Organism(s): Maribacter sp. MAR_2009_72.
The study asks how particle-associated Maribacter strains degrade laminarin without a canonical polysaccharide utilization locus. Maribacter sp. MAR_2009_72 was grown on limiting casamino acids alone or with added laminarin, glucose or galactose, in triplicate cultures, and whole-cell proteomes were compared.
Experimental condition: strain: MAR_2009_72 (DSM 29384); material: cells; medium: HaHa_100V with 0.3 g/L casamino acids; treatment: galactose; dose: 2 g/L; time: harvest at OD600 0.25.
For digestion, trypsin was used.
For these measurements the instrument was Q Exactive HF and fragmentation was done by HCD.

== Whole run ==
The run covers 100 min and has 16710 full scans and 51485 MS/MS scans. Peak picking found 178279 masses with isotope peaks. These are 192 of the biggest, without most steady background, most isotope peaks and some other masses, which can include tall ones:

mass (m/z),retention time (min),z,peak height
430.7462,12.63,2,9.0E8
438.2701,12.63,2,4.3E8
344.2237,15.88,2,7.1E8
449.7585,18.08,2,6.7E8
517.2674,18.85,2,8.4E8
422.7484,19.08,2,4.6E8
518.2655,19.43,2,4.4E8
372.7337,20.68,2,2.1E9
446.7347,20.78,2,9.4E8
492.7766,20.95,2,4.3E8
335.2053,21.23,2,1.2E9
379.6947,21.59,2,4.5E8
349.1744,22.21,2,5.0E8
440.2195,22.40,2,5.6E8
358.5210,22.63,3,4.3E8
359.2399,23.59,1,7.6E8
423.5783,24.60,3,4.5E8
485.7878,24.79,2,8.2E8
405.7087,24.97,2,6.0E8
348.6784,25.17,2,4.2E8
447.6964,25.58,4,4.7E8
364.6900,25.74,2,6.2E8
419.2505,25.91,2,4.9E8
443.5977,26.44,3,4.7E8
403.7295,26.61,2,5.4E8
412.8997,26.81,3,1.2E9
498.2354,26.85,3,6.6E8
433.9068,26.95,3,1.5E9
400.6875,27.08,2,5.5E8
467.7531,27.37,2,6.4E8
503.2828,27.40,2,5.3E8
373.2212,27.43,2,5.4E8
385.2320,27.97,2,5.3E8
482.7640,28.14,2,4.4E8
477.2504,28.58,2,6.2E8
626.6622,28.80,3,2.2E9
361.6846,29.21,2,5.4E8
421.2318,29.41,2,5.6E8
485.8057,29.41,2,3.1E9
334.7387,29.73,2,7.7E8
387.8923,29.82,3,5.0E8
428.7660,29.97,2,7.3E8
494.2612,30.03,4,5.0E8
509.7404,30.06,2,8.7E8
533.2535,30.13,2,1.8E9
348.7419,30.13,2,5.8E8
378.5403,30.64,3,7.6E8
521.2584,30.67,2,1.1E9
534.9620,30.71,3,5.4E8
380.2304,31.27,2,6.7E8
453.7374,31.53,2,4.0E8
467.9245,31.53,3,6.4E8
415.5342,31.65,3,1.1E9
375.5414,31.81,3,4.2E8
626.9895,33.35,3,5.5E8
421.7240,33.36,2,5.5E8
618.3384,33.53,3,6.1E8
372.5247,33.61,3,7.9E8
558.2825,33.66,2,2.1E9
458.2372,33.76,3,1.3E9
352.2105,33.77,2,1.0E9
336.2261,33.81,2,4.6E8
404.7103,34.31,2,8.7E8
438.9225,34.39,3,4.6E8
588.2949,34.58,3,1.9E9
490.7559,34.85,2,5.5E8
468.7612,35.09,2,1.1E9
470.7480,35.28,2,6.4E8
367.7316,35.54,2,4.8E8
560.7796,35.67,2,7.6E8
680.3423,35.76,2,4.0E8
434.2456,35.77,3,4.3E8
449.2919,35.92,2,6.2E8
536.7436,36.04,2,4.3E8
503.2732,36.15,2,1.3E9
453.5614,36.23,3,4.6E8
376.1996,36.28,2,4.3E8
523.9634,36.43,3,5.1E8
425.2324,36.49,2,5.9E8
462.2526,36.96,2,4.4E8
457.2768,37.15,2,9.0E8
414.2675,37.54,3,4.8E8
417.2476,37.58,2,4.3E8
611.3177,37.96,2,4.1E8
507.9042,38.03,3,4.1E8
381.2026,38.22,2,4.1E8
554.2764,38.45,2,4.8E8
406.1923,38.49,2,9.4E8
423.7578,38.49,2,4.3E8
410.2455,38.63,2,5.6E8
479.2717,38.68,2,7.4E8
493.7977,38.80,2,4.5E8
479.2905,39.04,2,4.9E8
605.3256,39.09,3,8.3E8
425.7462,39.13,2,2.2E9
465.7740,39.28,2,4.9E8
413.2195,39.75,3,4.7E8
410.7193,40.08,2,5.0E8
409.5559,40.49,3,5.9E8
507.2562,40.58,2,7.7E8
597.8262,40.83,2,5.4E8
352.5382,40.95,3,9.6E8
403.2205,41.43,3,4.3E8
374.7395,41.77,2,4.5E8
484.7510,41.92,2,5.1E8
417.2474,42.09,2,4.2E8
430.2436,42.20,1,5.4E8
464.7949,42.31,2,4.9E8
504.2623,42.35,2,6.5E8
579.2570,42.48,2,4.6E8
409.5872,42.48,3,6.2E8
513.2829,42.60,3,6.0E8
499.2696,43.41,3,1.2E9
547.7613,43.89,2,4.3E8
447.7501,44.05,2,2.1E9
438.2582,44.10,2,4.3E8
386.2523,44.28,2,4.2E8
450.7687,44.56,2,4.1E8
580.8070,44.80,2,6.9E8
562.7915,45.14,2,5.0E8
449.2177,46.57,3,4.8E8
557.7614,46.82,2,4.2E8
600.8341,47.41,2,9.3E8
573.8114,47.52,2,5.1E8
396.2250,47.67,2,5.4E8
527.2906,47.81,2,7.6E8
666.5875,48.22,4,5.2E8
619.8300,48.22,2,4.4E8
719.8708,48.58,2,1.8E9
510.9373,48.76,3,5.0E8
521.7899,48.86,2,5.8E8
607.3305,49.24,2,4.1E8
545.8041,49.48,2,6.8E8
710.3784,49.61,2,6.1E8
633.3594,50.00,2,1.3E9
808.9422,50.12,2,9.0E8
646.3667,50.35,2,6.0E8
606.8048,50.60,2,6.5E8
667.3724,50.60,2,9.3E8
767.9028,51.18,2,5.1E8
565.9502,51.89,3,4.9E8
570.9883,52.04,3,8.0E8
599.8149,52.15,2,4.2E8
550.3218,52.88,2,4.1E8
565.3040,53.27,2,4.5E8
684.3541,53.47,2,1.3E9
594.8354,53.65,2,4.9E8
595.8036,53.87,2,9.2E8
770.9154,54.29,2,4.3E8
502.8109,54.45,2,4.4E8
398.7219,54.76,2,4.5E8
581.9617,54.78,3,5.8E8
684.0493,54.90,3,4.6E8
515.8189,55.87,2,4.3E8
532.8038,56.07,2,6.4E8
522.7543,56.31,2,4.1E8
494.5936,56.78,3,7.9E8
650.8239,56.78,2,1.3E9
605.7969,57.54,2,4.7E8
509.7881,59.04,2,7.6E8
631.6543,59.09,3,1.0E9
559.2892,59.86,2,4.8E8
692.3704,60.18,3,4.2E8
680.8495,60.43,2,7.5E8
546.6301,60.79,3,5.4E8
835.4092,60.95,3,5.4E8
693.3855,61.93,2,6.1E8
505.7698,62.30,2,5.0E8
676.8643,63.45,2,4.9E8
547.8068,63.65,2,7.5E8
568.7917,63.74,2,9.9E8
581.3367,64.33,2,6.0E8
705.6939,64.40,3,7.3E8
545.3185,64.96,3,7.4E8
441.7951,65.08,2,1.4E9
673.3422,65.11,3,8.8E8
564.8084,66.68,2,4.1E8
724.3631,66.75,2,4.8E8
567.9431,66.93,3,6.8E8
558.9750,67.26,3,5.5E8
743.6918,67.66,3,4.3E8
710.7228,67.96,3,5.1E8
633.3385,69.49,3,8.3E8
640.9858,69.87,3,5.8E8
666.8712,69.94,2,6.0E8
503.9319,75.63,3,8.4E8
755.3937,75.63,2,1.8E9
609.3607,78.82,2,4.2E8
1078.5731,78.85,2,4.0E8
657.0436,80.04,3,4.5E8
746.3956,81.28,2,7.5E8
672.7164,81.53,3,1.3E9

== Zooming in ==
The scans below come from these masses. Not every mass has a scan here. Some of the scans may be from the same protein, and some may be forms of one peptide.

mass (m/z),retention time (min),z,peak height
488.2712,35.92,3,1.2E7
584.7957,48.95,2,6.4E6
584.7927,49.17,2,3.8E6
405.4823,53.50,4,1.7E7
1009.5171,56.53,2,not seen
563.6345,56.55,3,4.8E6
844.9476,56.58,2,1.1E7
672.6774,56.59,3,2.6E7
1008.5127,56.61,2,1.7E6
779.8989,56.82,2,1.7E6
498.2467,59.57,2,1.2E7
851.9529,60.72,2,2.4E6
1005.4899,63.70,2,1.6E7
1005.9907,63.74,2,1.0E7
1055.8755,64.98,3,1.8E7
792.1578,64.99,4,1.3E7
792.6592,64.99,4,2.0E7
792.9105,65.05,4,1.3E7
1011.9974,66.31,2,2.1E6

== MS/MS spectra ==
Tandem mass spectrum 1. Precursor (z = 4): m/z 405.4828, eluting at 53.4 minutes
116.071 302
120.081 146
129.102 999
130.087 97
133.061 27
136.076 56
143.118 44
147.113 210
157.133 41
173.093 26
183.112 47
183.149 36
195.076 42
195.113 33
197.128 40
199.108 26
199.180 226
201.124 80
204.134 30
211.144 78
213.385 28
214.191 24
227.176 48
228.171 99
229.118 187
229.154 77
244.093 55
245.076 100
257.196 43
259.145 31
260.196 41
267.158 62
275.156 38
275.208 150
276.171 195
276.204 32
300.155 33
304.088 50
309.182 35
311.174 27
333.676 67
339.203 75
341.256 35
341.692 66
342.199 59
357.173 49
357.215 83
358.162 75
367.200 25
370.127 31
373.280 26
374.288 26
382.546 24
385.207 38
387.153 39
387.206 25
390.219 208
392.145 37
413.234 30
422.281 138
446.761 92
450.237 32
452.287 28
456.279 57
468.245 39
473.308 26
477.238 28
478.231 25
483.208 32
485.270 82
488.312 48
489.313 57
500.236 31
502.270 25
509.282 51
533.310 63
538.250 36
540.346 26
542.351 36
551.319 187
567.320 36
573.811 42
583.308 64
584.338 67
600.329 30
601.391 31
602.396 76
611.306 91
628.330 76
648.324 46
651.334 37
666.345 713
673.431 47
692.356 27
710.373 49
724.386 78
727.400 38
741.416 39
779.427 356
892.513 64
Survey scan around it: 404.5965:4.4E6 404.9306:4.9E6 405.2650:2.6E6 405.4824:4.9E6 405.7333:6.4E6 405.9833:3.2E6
Ions assigned: Imm-F 120.08, y1-18 129.10, y1-17 130.09, y1 147.11, y3^2 204.13, b3 357.17, y6^2 390.22, y7^2 446.76, b6-17 710.37, b6 727.40, y6 779.43, y7 892.51
Best match: QLDELKLERSIFK, probability 98%
From: DNA methylase (CJ263_20125, A0A223VBG8, Maribacter cobaltidurans)

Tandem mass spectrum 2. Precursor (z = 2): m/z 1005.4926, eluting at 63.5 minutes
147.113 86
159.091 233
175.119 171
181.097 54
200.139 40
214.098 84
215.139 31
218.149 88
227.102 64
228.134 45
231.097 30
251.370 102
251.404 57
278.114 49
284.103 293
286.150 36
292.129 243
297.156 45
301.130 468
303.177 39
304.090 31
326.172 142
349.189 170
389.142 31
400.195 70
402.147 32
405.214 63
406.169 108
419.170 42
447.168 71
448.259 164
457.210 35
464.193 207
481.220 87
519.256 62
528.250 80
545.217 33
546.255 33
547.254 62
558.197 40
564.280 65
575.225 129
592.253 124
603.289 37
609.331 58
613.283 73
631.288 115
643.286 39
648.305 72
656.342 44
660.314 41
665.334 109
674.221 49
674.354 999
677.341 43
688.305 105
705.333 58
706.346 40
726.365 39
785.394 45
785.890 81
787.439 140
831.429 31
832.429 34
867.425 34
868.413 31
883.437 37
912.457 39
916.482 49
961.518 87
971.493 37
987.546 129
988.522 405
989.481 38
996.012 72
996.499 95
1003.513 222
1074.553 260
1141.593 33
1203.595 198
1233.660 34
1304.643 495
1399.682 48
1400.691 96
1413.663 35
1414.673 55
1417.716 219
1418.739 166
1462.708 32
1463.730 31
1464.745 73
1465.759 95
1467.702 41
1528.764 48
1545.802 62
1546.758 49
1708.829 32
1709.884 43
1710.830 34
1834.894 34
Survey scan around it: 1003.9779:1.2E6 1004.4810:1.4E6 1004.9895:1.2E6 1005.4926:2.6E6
Ions assigned: y1 147.11, Imm-W 159.09, y2-18 200.14, int IT 215.14, y2 218.15, int PE 227.10, int TE 231.10, int NY 278.11, b2-17 284.10, int YQ 292.13, b2 301.13, int PEV 326.17, y3 349.19, int YQI 405.21, int NYQ 406.17, b3-17 447.17, y4 448.26, int PEVM 457.21, b3 464.19, int NYQI 519.26, int PEVMA 528.25, b4-17 575.23, b4 592.25, y6-18 656.34, y6 674.35, a5 677.34, b5-17 688.31, b5 705.33, y7 787.44, y8 916.48, y9 1003.51, y10 1074.55, y11 1203.60, y12 1304.64, y13-17 1400.69, b12-18 1414.67, y13 1417.72, y14-17 1528.76, y14 1545.80, y15 1708.83
Best match: WNYQITEASEIPEVMAK picked at isotope +1, probability 99%

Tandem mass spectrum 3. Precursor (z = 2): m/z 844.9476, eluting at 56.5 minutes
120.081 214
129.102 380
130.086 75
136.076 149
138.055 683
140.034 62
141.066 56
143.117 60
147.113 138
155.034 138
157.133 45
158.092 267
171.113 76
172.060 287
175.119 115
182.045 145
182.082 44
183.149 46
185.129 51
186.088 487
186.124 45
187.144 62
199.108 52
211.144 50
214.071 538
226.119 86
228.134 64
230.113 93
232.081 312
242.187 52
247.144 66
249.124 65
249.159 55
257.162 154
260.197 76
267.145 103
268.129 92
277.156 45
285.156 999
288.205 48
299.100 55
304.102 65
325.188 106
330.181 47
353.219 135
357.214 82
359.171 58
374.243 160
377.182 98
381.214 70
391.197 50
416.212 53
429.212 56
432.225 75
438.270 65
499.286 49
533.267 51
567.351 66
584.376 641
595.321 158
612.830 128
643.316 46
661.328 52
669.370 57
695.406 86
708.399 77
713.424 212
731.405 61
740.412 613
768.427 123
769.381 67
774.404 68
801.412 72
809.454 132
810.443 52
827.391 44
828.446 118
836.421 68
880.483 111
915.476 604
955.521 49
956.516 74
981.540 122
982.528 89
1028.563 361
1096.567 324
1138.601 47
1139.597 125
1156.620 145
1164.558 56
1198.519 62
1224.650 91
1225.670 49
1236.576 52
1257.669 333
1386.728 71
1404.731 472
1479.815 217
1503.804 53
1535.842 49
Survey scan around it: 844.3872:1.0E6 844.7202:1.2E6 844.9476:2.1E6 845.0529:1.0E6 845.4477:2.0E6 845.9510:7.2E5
Ions assigned: Imm-F 120.08, y1-18 129.10, y1-17 130.09, int AV-28 143.12, y1 147.11, a2 158.09, int AV 171.11, int PI-28 183.15, b2 186.09, int PI 211.14, int IN 228.13, int TQ 230.11, y2-18 242.19, int VF 247.14, int FT 249.12, a3 257.16, y2 260.20, b3-18 267.15, b3-17 268.13, b3 285.16, int PIN 325.19, y3-17 357.21, int FTQ-18 359.17, y3 374.24, int FTQ 377.18, b4 432.23, int PINL 438.27, b5 533.27, y5-17 567.35, y5 584.38, b6-18 643.32, b6 661.33, y6-18 695.41, y6 713.42, b7 774.40, y7-18 810.44, y7 828.45, y8 915.48, y9 1028.56, y10-18 1138.60, y10-17 1139.60, y10 1156.62, y11 1257.67, y12-18 1386.73, y12 1404.73, y13 1503.80
Best match: NAVFTQISDEPINLK, probability 99%

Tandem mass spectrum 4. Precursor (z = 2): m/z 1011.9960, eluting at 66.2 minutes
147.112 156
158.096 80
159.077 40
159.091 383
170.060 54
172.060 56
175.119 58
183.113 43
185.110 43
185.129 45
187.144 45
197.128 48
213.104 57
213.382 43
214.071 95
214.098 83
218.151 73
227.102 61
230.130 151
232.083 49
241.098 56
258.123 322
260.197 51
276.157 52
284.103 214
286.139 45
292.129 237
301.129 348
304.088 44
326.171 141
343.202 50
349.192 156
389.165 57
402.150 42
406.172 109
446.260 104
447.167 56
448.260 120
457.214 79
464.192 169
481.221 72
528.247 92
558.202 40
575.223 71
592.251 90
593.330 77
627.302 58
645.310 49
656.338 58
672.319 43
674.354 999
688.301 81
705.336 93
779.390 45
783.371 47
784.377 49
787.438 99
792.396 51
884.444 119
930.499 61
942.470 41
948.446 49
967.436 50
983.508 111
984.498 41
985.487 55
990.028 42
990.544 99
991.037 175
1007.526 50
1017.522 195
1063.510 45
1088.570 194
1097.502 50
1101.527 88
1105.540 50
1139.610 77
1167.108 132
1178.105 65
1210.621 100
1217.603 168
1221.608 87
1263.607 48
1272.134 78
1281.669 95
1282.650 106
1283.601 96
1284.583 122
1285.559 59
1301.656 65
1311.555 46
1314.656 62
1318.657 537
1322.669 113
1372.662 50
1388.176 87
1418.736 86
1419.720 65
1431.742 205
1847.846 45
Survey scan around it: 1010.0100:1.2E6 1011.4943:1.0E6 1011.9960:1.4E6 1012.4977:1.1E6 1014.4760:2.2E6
Ions assigned: y1 147.11, int AS 159.08, Imm-W 159.09, y2 218.15, int PE 227.10, b2-17 284.10, int YQ 292.13, b2 301.13, int PEV 326.17, y3 349.19, int TEAS 389.17, int NYQ 406.17, b3-17 447.17, y4 448.26, int PEVM 457.21, b3 464.19, int PEVMA 528.25, b4-17 575.22, b4 592.25, y6-18 656.34, y6 674.35, b5-17 688.30, b5 705.34, y7 787.44, y8 930.50, y9 1017.52, y10 1088.57, y11 1217.60, y12 1318.66, y13 1431.74
Best match: WNYQITEASE(me)IPEVMAK, probability 90%

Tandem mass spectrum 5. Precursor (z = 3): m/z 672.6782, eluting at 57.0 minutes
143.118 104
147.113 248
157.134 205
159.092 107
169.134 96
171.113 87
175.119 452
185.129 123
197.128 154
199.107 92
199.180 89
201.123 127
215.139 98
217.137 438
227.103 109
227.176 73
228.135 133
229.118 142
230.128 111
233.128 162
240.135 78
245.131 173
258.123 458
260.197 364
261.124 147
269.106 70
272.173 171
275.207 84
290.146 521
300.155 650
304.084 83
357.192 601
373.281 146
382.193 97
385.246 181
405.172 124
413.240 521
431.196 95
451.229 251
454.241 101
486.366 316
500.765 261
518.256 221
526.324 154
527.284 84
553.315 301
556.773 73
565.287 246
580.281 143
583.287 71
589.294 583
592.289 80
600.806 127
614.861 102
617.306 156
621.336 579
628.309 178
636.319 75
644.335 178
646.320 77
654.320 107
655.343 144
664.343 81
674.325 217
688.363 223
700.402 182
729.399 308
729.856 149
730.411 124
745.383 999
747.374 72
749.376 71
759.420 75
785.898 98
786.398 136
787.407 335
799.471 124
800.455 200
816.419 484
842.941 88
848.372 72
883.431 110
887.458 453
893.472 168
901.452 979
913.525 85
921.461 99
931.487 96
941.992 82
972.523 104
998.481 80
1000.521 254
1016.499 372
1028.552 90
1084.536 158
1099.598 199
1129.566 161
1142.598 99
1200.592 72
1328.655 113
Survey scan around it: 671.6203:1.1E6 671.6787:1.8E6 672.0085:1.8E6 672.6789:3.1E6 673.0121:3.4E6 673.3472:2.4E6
Ions assigned: int GL-28 143.12, int AL-28 157.13, int GL 171.11, y1 175.12, int AL 185.13, int VE-28 201.12, int LN 228.14, int VE 229.12, y2 290.15, b5-18^2 300.16, y3 405.17, b8^2 451.23, b9^2 500.77, y4 518.26, b10-17^2 556.77, b10^2 565.29, y5 589.29, b11-17^2 592.29, b11^2 600.81, b5 617.31, b12^2 636.32, b6 674.33, y6 688.36, y7 745.38, a7 759.42, b7 787.41, y8 816.42, b8-18 883.43, y9 887.46, b8 901.45, b18^2 921.46, a9 972.52, y10-18 998.48, b9 1000.52, y10 1016.50, b10 1129.57, b11 1200.59, b13 1328.66
Best match: RPFTDGLNVEAAGVALDDR, probability 99%

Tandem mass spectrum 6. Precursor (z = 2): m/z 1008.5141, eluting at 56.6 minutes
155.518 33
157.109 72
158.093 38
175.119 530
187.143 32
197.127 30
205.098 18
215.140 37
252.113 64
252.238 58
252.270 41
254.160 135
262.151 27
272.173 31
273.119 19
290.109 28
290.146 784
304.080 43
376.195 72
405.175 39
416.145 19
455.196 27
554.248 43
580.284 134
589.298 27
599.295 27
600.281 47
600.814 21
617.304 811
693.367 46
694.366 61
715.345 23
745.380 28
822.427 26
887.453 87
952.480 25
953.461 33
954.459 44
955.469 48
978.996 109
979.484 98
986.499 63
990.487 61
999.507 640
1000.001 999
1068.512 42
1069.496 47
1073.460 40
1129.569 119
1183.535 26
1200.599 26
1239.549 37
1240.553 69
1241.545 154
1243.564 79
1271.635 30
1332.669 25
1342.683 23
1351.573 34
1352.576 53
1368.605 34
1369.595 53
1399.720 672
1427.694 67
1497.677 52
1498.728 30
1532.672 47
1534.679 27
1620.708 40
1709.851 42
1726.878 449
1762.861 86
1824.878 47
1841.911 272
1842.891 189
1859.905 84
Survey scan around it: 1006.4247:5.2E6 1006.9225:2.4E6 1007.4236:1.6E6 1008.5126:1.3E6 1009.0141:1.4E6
The same neutral mass as scan 5, in a different charge state and at about the same time. Recurring here: scan 5's b11, b11^2, y1, y2, y3, y5, y7 and y9.
Ions assigned: y1-18 157.11, y1-17 158.09, y1 175.12, b2 254.16, y2-17 273.12, y2 290.15, y3 405.18, y5 589.30, b5-18 599.30, b5-17 600.28, b11^2 600.81, b5 617.30, y7 745.38, y9 887.45, prec-18^2 999.51, prec-17^2 1000.00, b10 1129.57, b11 1200.60, b12 1271.64, y13 1342.68, y14 1399.72, b17-17 1709.85, b17 1726.88, y17 1762.86, b18-17 1824.88, b18 1841.91, y18-17 1842.89, y18 1859.91
Best match: RPFTDGLNVEAAGVALDDR, probability 99%

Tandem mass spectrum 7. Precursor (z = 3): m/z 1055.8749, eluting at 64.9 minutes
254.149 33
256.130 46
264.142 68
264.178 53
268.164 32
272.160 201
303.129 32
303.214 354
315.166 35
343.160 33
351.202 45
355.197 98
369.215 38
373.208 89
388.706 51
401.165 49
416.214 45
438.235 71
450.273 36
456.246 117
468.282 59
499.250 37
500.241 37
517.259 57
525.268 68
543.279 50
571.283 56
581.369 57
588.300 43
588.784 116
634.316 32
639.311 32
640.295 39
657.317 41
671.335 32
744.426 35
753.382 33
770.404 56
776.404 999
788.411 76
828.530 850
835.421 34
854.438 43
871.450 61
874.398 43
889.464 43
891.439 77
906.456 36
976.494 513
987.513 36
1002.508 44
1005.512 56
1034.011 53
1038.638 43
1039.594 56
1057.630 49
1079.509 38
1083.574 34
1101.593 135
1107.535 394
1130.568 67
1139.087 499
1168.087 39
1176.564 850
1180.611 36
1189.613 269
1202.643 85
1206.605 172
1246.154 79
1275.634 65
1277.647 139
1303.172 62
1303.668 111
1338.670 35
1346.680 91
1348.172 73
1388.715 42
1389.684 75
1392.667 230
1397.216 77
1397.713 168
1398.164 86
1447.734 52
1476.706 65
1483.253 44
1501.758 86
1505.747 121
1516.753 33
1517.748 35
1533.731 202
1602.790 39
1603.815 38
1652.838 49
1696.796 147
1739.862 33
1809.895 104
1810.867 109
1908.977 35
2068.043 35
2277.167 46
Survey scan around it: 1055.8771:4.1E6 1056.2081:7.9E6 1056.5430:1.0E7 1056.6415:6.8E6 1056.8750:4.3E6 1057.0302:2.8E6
Ions assigned: b3-18 254.15, int PLG 268.16, b3 272.16, int TSN 303.13, y2 303.21, int SNL 315.17, b4-18 355.20, int TPLG 369.22, b4 373.21, y6^2 388.71, int PSTD 401.17, int TSNL 416.21, b5-18 456.25, int PLGTV 468.28, b6-18 543.28, int PLGTVL 581.37, y10^2 588.78, b7-18 657.32, b8-18 770.40, y6 776.40, b8 788.41, b9-18 871.45, y7-17 874.40, b9 889.46, y7 891.44, y18^2 1005.51, y19^2 1034.01, y9 1079.51, y21-17^2 1130.57, y21^2 1139.09, y10 1176.56, y22-18^2 1180.61, y22^2 1189.61, y23^2 1246.15, y11 1275.63, y24^2 1303.17, y24^2+i 1303.67, y25^2 1346.68, y26-17^2 1388.72, y12 1389.68, y26^2 1397.22, y26^2+i 1397.71, y27^2 1447.73, y13 1476.71, y28^2 1483.25, y14 1533.73, y15 1696.80, y16 1809.90, y17 1908.98, y21 2277.17
Best match: SIATTSNLTPLGTVLYGSNVPSTDPNFDKR, probability 99%

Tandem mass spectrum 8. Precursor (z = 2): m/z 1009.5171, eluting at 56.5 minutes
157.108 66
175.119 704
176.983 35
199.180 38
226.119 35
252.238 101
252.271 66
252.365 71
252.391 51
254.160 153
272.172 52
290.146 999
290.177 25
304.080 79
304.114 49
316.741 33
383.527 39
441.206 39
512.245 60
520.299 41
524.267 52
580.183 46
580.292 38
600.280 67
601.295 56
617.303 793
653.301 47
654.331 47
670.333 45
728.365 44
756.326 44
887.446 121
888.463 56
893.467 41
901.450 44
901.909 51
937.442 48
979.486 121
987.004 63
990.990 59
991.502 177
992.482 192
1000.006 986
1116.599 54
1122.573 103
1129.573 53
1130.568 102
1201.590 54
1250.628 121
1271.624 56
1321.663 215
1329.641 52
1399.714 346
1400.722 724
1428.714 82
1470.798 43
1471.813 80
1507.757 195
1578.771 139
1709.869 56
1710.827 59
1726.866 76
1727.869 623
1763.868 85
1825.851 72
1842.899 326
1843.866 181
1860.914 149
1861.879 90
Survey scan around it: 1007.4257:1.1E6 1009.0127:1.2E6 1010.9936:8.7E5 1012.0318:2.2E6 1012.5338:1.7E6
Ions assigned: y1-18 157.11, y1 175.12, b2 254.16, y2 290.15, b5-17 600.28, b11^2 601.30, b5 617.30, y7-17 728.37, y9 887.45, prec-18^2 1000.01, b10 1130.57, b11 1201.59, b13 1329.64, y14 1400.72, b14 1428.71, b17-18 1709.87, b17-17 1710.83, b17 1727.87, y17 1763.87, b18-17 1825.85, b18 1842.90, y18-17 1843.87, y18 1860.91
Best match: RPFTDGLN(deam)VEAAGVALDDR picked at isotope +1, probability 55% / RPFTDGLNVEAAGVALDDR picked at isotope +2, probability 25%
The 1 Da shift has two readings: isotope or deamidation.

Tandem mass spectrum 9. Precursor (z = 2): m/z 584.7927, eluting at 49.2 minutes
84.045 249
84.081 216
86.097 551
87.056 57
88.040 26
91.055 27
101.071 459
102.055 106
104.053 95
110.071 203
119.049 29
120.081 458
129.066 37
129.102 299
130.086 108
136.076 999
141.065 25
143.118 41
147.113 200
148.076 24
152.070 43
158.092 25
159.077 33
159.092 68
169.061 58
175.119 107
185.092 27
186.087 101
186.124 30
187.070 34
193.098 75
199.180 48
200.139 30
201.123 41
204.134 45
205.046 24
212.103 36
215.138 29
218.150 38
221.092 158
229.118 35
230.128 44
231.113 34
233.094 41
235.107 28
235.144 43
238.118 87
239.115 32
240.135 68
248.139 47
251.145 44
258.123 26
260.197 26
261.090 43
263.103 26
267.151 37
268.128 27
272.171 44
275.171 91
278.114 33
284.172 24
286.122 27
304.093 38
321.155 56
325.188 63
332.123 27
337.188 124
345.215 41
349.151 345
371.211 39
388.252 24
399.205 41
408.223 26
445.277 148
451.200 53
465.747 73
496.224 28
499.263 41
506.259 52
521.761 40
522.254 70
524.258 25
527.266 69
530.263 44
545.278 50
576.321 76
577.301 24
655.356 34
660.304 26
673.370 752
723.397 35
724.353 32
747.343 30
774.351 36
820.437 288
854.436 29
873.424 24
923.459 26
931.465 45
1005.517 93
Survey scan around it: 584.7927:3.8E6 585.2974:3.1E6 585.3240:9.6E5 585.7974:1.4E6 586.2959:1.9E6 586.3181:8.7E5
Ions assigned: Imm-Q-17 84.05, Imm-K-17 84.08, Imm-L/I 86.10, Imm-Q 101.07, Imm-M 104.05, Imm-F 120.08, int GA 129.07, y1-18 129.10, y1-17 130.09, Imm-Y 136.08, y1 147.11, int GQ-28 158.09, int GQ 186.09, a2 193.10, y2-18 200.14, y2-17 201.12, y2 218.15, b2 221.09, y3 275.17, int PMG 286.12, a3 321.16, b3-17 332.12, y7^2 337.19, b3 349.15, y4 388.25, int PMGL 399.21, y5 445.28, b4 496.22, int PMGLGA 527.27, y6 576.32, y7 673.37, y8 820.44, y9-17 931.47, y10 1005.52
Best match: YGQFPMGLGAK, probability 99%

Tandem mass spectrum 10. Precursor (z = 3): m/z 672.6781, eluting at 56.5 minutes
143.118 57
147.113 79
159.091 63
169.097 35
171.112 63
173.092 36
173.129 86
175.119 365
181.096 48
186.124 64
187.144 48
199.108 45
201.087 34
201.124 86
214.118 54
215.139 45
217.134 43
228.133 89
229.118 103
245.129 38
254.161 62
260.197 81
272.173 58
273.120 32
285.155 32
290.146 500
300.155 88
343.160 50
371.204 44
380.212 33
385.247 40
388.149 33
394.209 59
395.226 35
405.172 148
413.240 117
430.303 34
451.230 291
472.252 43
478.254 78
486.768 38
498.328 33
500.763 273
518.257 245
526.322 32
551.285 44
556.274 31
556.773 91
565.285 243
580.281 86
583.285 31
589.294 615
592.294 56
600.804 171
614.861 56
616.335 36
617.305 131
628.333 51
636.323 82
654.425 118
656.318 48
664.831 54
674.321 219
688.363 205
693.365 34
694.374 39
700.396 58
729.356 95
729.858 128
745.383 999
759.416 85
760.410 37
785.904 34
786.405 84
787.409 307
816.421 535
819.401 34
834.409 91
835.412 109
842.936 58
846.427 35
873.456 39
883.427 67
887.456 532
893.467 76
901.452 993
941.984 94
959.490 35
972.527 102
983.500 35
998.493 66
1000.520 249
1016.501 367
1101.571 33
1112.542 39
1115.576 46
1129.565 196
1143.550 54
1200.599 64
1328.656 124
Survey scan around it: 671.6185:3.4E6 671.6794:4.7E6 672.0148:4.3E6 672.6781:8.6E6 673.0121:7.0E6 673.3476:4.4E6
Same precursor as scan 5. Recurring here: that scan's y3, y4, y5, y6, y7, y8, y9 and y10.
Ions assigned: int GL-28 143.12, int GL 171.11, int EA-28 173.09, y1 175.12, int NV-28 186.12, int EA 201.09, int VE-28 201.12, int NV 214.12, int PF-28 217.13, int LN 228.13, int VE 229.12, int PF 245.13, b2 254.16, y2-17 273.12, int GLN 285.16, y2 290.15, int VEA 300.16, int NVE 343.16, y3-17 388.15, b7^2 394.21, y3 405.17, b8^2 451.23, b9^2 500.76, y4 518.26, b10-17^2 556.77, b10^2 565.29, y5 589.29, b11-17^2 592.29, b11^2 600.80, b5 617.31, b12^2 636.32, b6-18 656.32, b13^2 664.83, b6 674.32, y6 688.36, y7 745.38, a7 759.42, b7 787.41, y8 816.42, a8 873.46, y9 887.46, b8 901.45, a9 972.53, b9-17 983.50, y10-18 998.49, b9 1000.52, y10 1016.50, a10 1101.57, b10-17 1112.54, y11 1115.58, b10 1129.57, b11 1200.60, b13 1328.66
Best match: RPFTDGLNVEAAGVALDDR, probability 99%

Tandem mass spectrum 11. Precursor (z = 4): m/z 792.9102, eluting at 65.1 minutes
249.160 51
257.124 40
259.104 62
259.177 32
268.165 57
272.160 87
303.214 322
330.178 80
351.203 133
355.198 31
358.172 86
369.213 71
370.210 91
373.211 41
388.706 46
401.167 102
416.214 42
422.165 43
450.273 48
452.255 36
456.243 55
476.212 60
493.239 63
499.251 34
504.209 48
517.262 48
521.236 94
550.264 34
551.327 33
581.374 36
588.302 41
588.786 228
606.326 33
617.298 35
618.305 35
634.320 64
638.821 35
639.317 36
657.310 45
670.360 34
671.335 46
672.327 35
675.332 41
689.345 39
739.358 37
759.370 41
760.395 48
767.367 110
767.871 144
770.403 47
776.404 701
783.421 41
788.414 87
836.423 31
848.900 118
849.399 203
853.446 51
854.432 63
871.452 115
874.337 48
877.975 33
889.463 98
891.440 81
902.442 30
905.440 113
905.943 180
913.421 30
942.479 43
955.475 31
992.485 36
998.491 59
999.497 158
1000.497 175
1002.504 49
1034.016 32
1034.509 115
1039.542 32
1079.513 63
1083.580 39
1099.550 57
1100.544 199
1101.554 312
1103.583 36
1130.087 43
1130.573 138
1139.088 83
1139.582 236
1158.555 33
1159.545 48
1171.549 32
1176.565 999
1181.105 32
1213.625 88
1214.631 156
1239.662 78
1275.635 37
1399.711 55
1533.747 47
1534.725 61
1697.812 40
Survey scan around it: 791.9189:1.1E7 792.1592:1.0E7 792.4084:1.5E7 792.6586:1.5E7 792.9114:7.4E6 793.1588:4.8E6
Ions assigned: int GSN 259.10, int PLG 268.17, b3 272.16, y2 303.21, b4-18 355.20, int GSNV 358.17, int TPLG 369.21, b4 373.21, y6^2 388.71, int PSTD 401.17, int TSNL 416.21, int YGSN 422.17, b5-18 456.24, y10^2 588.79, b7 675.33, y14^2 767.37, y14^2+i 767.87, b8-18 770.40, y6 776.40, b8 788.41, y15^2 848.90, y15^2+i 849.40, b9-18 871.45, b9 889.46, y7 891.44, y16^2 905.44, y16^2+i 905.94, y8 992.49, y19^2 1034.02, y19^2+i 1034.51, y9 1079.51, y21-17^2 1130.57, y21^2 1139.09, y21^2+i 1139.58, y10-18 1158.56, y10-17 1159.55, y10 1176.57, b13-18 1239.66, y11 1275.64
Best match: SIATTSNLTPLGTVLYGSNVPSTDPNFDKR picked at isotope +3, probability 75% / SIATTSNLTPLGTVLYGSN(deam)VPSTDPNFDKR picked at isotope +2, probability 25%
The 1 Da shift has two readings: isotope or deamidation.

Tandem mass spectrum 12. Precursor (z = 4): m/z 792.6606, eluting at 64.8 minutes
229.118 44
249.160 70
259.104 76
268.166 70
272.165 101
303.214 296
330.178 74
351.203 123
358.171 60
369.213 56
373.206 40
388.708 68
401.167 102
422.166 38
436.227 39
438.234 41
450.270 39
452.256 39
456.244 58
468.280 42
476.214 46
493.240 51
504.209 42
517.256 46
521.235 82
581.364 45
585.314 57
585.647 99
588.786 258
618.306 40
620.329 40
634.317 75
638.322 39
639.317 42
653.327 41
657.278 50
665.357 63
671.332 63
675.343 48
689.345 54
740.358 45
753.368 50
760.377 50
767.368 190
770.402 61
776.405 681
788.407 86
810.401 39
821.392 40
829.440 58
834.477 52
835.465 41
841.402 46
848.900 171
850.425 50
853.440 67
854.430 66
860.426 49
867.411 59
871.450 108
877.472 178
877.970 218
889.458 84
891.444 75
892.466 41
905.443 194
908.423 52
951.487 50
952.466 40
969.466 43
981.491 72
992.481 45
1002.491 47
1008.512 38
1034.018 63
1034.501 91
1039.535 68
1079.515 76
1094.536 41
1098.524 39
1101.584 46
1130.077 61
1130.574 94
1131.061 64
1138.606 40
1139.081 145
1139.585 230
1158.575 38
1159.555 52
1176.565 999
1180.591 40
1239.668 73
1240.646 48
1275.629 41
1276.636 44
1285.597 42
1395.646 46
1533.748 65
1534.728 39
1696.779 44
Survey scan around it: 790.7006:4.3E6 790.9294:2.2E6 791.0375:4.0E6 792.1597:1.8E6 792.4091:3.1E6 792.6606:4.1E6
Ions assigned: int GSN 259.10, int PLG 268.17, b3 272.17, y2 303.21, int GSNV 358.17, int TPLG 369.21, b4 373.21, y6^2 388.71, int PSTD 401.17, int YGSN 422.17, b5-18 456.24, int PLGTV 468.28, int PLGTVL 581.36, y10^2 588.79, y11^2 638.32, b7 675.34, y14^2 767.37, b8-18 770.40, y6 776.41, b8 788.41, y15^2 848.90, b9-18 871.45, b9 889.46, y7 891.44, y16^2 905.44, y8 992.48, y19^2 1034.02, y9 1079.52, y21-18^2 1130.08, y21-17^2 1130.57, b12-18 1138.61, y21^2 1139.08, b12-17 1139.59, y10-18 1158.58, y10-17 1159.56, y10 1176.57, y22-18^2 1180.59, b13-18 1239.67, b13-17 1240.65, y11 1275.63, y11+i 1276.64, y14 1533.75, y15 1696.78
Best match: SIATTSNLTPLGTVLYGSNVPSTDPNFDKR picked at isotope +2, probability 99%

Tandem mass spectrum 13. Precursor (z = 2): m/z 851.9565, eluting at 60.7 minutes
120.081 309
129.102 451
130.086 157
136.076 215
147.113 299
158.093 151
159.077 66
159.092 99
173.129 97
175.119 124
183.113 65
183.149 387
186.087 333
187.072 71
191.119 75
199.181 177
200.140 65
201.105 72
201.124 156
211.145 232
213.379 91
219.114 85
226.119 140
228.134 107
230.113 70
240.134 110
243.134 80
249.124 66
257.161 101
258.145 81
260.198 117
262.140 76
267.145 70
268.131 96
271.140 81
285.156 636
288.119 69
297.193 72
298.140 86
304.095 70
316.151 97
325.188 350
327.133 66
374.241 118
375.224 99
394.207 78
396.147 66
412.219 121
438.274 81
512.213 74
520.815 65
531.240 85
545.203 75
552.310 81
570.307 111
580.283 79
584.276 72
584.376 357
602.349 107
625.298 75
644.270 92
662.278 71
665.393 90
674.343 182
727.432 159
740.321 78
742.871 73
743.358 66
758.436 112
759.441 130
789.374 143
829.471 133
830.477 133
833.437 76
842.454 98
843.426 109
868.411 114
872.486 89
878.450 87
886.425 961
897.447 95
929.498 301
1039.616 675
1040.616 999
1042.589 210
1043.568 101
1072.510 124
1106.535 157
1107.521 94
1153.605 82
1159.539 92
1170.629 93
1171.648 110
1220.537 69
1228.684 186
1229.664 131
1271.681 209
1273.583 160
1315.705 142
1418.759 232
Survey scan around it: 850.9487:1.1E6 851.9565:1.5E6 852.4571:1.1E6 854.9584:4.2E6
Relative to scan 3, the neutral mass is about 14.02 Da heavier. The peaks in common include scan 3's b2, b3, y1, y2, y3 and y5. Moved by the same mass: that scan's y6 to 727.43, y7 to 842.45, y8 to 929.50, y9 to 1042.59, y10 to 1170.63.
Ions assigned: Imm-F 120.08, y1-18 129.10, y1-17 130.09, y1 147.11, a2 158.09, b2 186.09, a3 257.16, y2 260.20, b3-18 267.15, b3-17 268.13, b3 285.16, int ISD-18 298.14, int ISD 316.15, int PIN 325.19, y3 374.24, int PINL 438.27, y5 584.38, y6 727.43, y7 842.45, prec-17^2 843.43, y8 929.50, y9 1042.59, y10-17 1153.61, y10 1170.63, y11 1271.68, y12 1418.76
Best match: NAVFTQISDE(me)PINLK, probability 90%

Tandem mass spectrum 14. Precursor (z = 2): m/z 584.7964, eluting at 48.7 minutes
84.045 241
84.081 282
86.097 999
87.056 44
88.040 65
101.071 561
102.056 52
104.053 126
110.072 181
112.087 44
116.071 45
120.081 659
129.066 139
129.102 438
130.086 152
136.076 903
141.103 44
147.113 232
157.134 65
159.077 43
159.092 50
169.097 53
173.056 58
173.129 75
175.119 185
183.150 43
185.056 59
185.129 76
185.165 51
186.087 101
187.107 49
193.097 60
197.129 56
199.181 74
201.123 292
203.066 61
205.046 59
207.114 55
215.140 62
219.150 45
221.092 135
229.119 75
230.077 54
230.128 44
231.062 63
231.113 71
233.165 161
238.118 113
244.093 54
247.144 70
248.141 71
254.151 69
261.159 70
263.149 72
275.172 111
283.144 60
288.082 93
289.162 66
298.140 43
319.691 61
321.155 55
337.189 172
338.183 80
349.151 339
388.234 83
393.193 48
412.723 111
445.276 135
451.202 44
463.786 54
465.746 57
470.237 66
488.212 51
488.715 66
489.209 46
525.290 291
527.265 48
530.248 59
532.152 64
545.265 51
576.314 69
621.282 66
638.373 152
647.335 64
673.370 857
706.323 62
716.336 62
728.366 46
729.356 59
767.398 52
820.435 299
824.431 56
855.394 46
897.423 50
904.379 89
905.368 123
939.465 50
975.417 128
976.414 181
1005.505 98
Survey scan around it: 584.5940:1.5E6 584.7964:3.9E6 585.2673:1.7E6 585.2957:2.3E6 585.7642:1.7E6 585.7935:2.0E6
Same precursor as scan 9. Recurring here: that scan's b3, y1, y3, y5, y6, y7, y7^2 and y8.
Ions assigned: Imm-Q-17 84.05, Imm-K-17 84.08, Imm-L/I 86.10, Imm-Q 101.07, Imm-M 104.05, Imm-F 120.08, int GA 129.07, y1-18 129.10, y1-17 130.09, Imm-Y 136.08, y1 147.11, int GQ 186.09, a2 193.10, y2-17 201.12, b2 221.09, y3 275.17, a3 321.16, y7^2 337.19, b3 349.15, y5 445.28, int PMGLGA 527.27, y6 576.31, y7 673.37, y8 820.44
Best match: YGQFPMGLGAK, probability 99%

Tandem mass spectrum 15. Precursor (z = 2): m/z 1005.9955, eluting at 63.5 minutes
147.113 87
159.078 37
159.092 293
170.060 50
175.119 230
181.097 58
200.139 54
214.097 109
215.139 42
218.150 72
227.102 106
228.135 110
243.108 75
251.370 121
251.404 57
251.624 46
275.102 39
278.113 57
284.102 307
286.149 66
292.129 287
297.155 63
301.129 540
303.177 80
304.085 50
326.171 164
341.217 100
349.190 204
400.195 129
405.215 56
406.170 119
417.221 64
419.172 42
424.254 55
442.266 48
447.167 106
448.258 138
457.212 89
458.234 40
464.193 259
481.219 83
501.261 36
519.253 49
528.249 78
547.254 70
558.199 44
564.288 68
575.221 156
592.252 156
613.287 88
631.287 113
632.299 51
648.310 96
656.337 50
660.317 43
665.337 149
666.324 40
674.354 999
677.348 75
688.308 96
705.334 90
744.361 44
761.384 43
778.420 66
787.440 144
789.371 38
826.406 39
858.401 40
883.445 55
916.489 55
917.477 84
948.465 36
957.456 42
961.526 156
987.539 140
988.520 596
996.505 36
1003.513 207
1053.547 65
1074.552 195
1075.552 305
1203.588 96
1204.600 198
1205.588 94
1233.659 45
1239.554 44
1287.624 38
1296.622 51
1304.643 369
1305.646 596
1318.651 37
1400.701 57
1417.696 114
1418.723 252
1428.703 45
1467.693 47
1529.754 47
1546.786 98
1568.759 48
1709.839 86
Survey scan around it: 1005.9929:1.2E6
Ions assigned: y1 147.11, Imm-W 159.09, y2-18 200.14, y2 218.15, b2-17 284.10, b2 301.13, int PEV 326.17, y3 349.19, int YQI 405.22, int NYQ 406.17, b3-17 447.17, y4 448.26, int PEVM 457.21, b3 464.19, int NYQI 519.25, int PEVMA 528.25, b4-17 575.22, b4 592.25, y6-18 656.34, y6 674.35, b5-17 688.31, b5 705.33, y7 787.44, y8 916.49, y9 1003.51, y10 1074.55, y10+i 1075.55, y11 1203.59, y11+i 1204.60, y12-17 1287.62, y12 1304.64, y12+i 1305.65, y13-17 1400.70
Best match: WNYQITEASEIPEVMAK picked at isotope +2, probability 99%

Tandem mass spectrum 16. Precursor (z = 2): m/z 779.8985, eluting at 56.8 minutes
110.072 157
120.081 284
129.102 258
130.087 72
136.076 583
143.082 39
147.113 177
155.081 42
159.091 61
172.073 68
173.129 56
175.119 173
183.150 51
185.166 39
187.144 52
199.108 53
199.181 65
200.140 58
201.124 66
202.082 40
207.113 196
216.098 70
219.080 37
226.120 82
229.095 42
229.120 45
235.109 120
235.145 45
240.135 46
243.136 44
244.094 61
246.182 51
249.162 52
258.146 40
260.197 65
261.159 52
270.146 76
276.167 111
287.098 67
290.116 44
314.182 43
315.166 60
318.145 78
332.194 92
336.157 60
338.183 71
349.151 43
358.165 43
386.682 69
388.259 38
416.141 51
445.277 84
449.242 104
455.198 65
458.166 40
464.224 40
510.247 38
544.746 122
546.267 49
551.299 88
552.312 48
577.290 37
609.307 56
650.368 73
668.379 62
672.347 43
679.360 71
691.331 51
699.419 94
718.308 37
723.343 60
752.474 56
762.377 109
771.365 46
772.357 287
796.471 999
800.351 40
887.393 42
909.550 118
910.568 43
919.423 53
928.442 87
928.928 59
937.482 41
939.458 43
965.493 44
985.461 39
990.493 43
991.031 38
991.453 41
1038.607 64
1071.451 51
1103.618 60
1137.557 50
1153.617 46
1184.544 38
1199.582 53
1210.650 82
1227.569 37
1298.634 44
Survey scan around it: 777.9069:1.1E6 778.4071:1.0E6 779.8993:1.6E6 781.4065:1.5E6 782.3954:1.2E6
Ions assigned: y1-18 129.10, y1-17 130.09, Imm-Y 136.08, y1 147.11, Imm-W 159.09, a2 207.11, b2 235.11, y2 246.18, int NGD 287.10, b3 349.15, int NGDE 416.14, int PPGWI 551.30, int PPGWIV 650.37, y6 699.42, y7 796.47, y8 909.55, y9 1038.61, y10 1153.62, y11 1210.65
Best match: AYNGDELPPGWIVK, probability 99%

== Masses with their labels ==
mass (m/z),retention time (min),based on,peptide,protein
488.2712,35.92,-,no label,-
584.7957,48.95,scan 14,YGQFPMGLGAK,-
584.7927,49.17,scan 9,YGQFPMGLGAK,-
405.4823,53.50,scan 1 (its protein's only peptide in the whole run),QLDELKLERSIFK,DNA methylase (A0A223VBG8) (rests on one peptide)
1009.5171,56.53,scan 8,RPFTDGLN(deam)VEAAGVALDDR picked at isotope +1 (uncertain),-
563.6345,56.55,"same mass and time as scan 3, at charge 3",NAVFTQISDEPINLK,-
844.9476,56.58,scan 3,NAVFTQISDEPINLK,-
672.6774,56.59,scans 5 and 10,RPFTDGLNVEAAGVALDDR,-
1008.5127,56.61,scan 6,RPFTDGLNVEAAGVALDDR,-
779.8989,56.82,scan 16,AYNGDELPPGWIVK,-
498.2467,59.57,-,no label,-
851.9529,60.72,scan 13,NAVFTQISDE(me)PINLK,-
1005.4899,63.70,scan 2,WNYQITEASEIPEVMAK picked at isotope +1,-
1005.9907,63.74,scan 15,WNYQITEASEIPEVMAK picked at isotope +2,-
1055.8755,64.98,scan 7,SIATTSNLTPLGTVLYGSNVPSTDPNFDKR,-
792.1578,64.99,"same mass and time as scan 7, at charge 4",SIATTSNLTPLGTVLYGSNVPSTDPNFDKR,-
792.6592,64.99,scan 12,SIATTSNLTPLGTVLYGSNVPSTDPNFDKR picked at isotope +2,-
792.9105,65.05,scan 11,SIATTSNLTPLGTVLYGSNVPSTDPNFDKR picked at isotope +3 (uncertain),-
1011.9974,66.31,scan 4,WNYQITEASE(me)IPEVMAK,-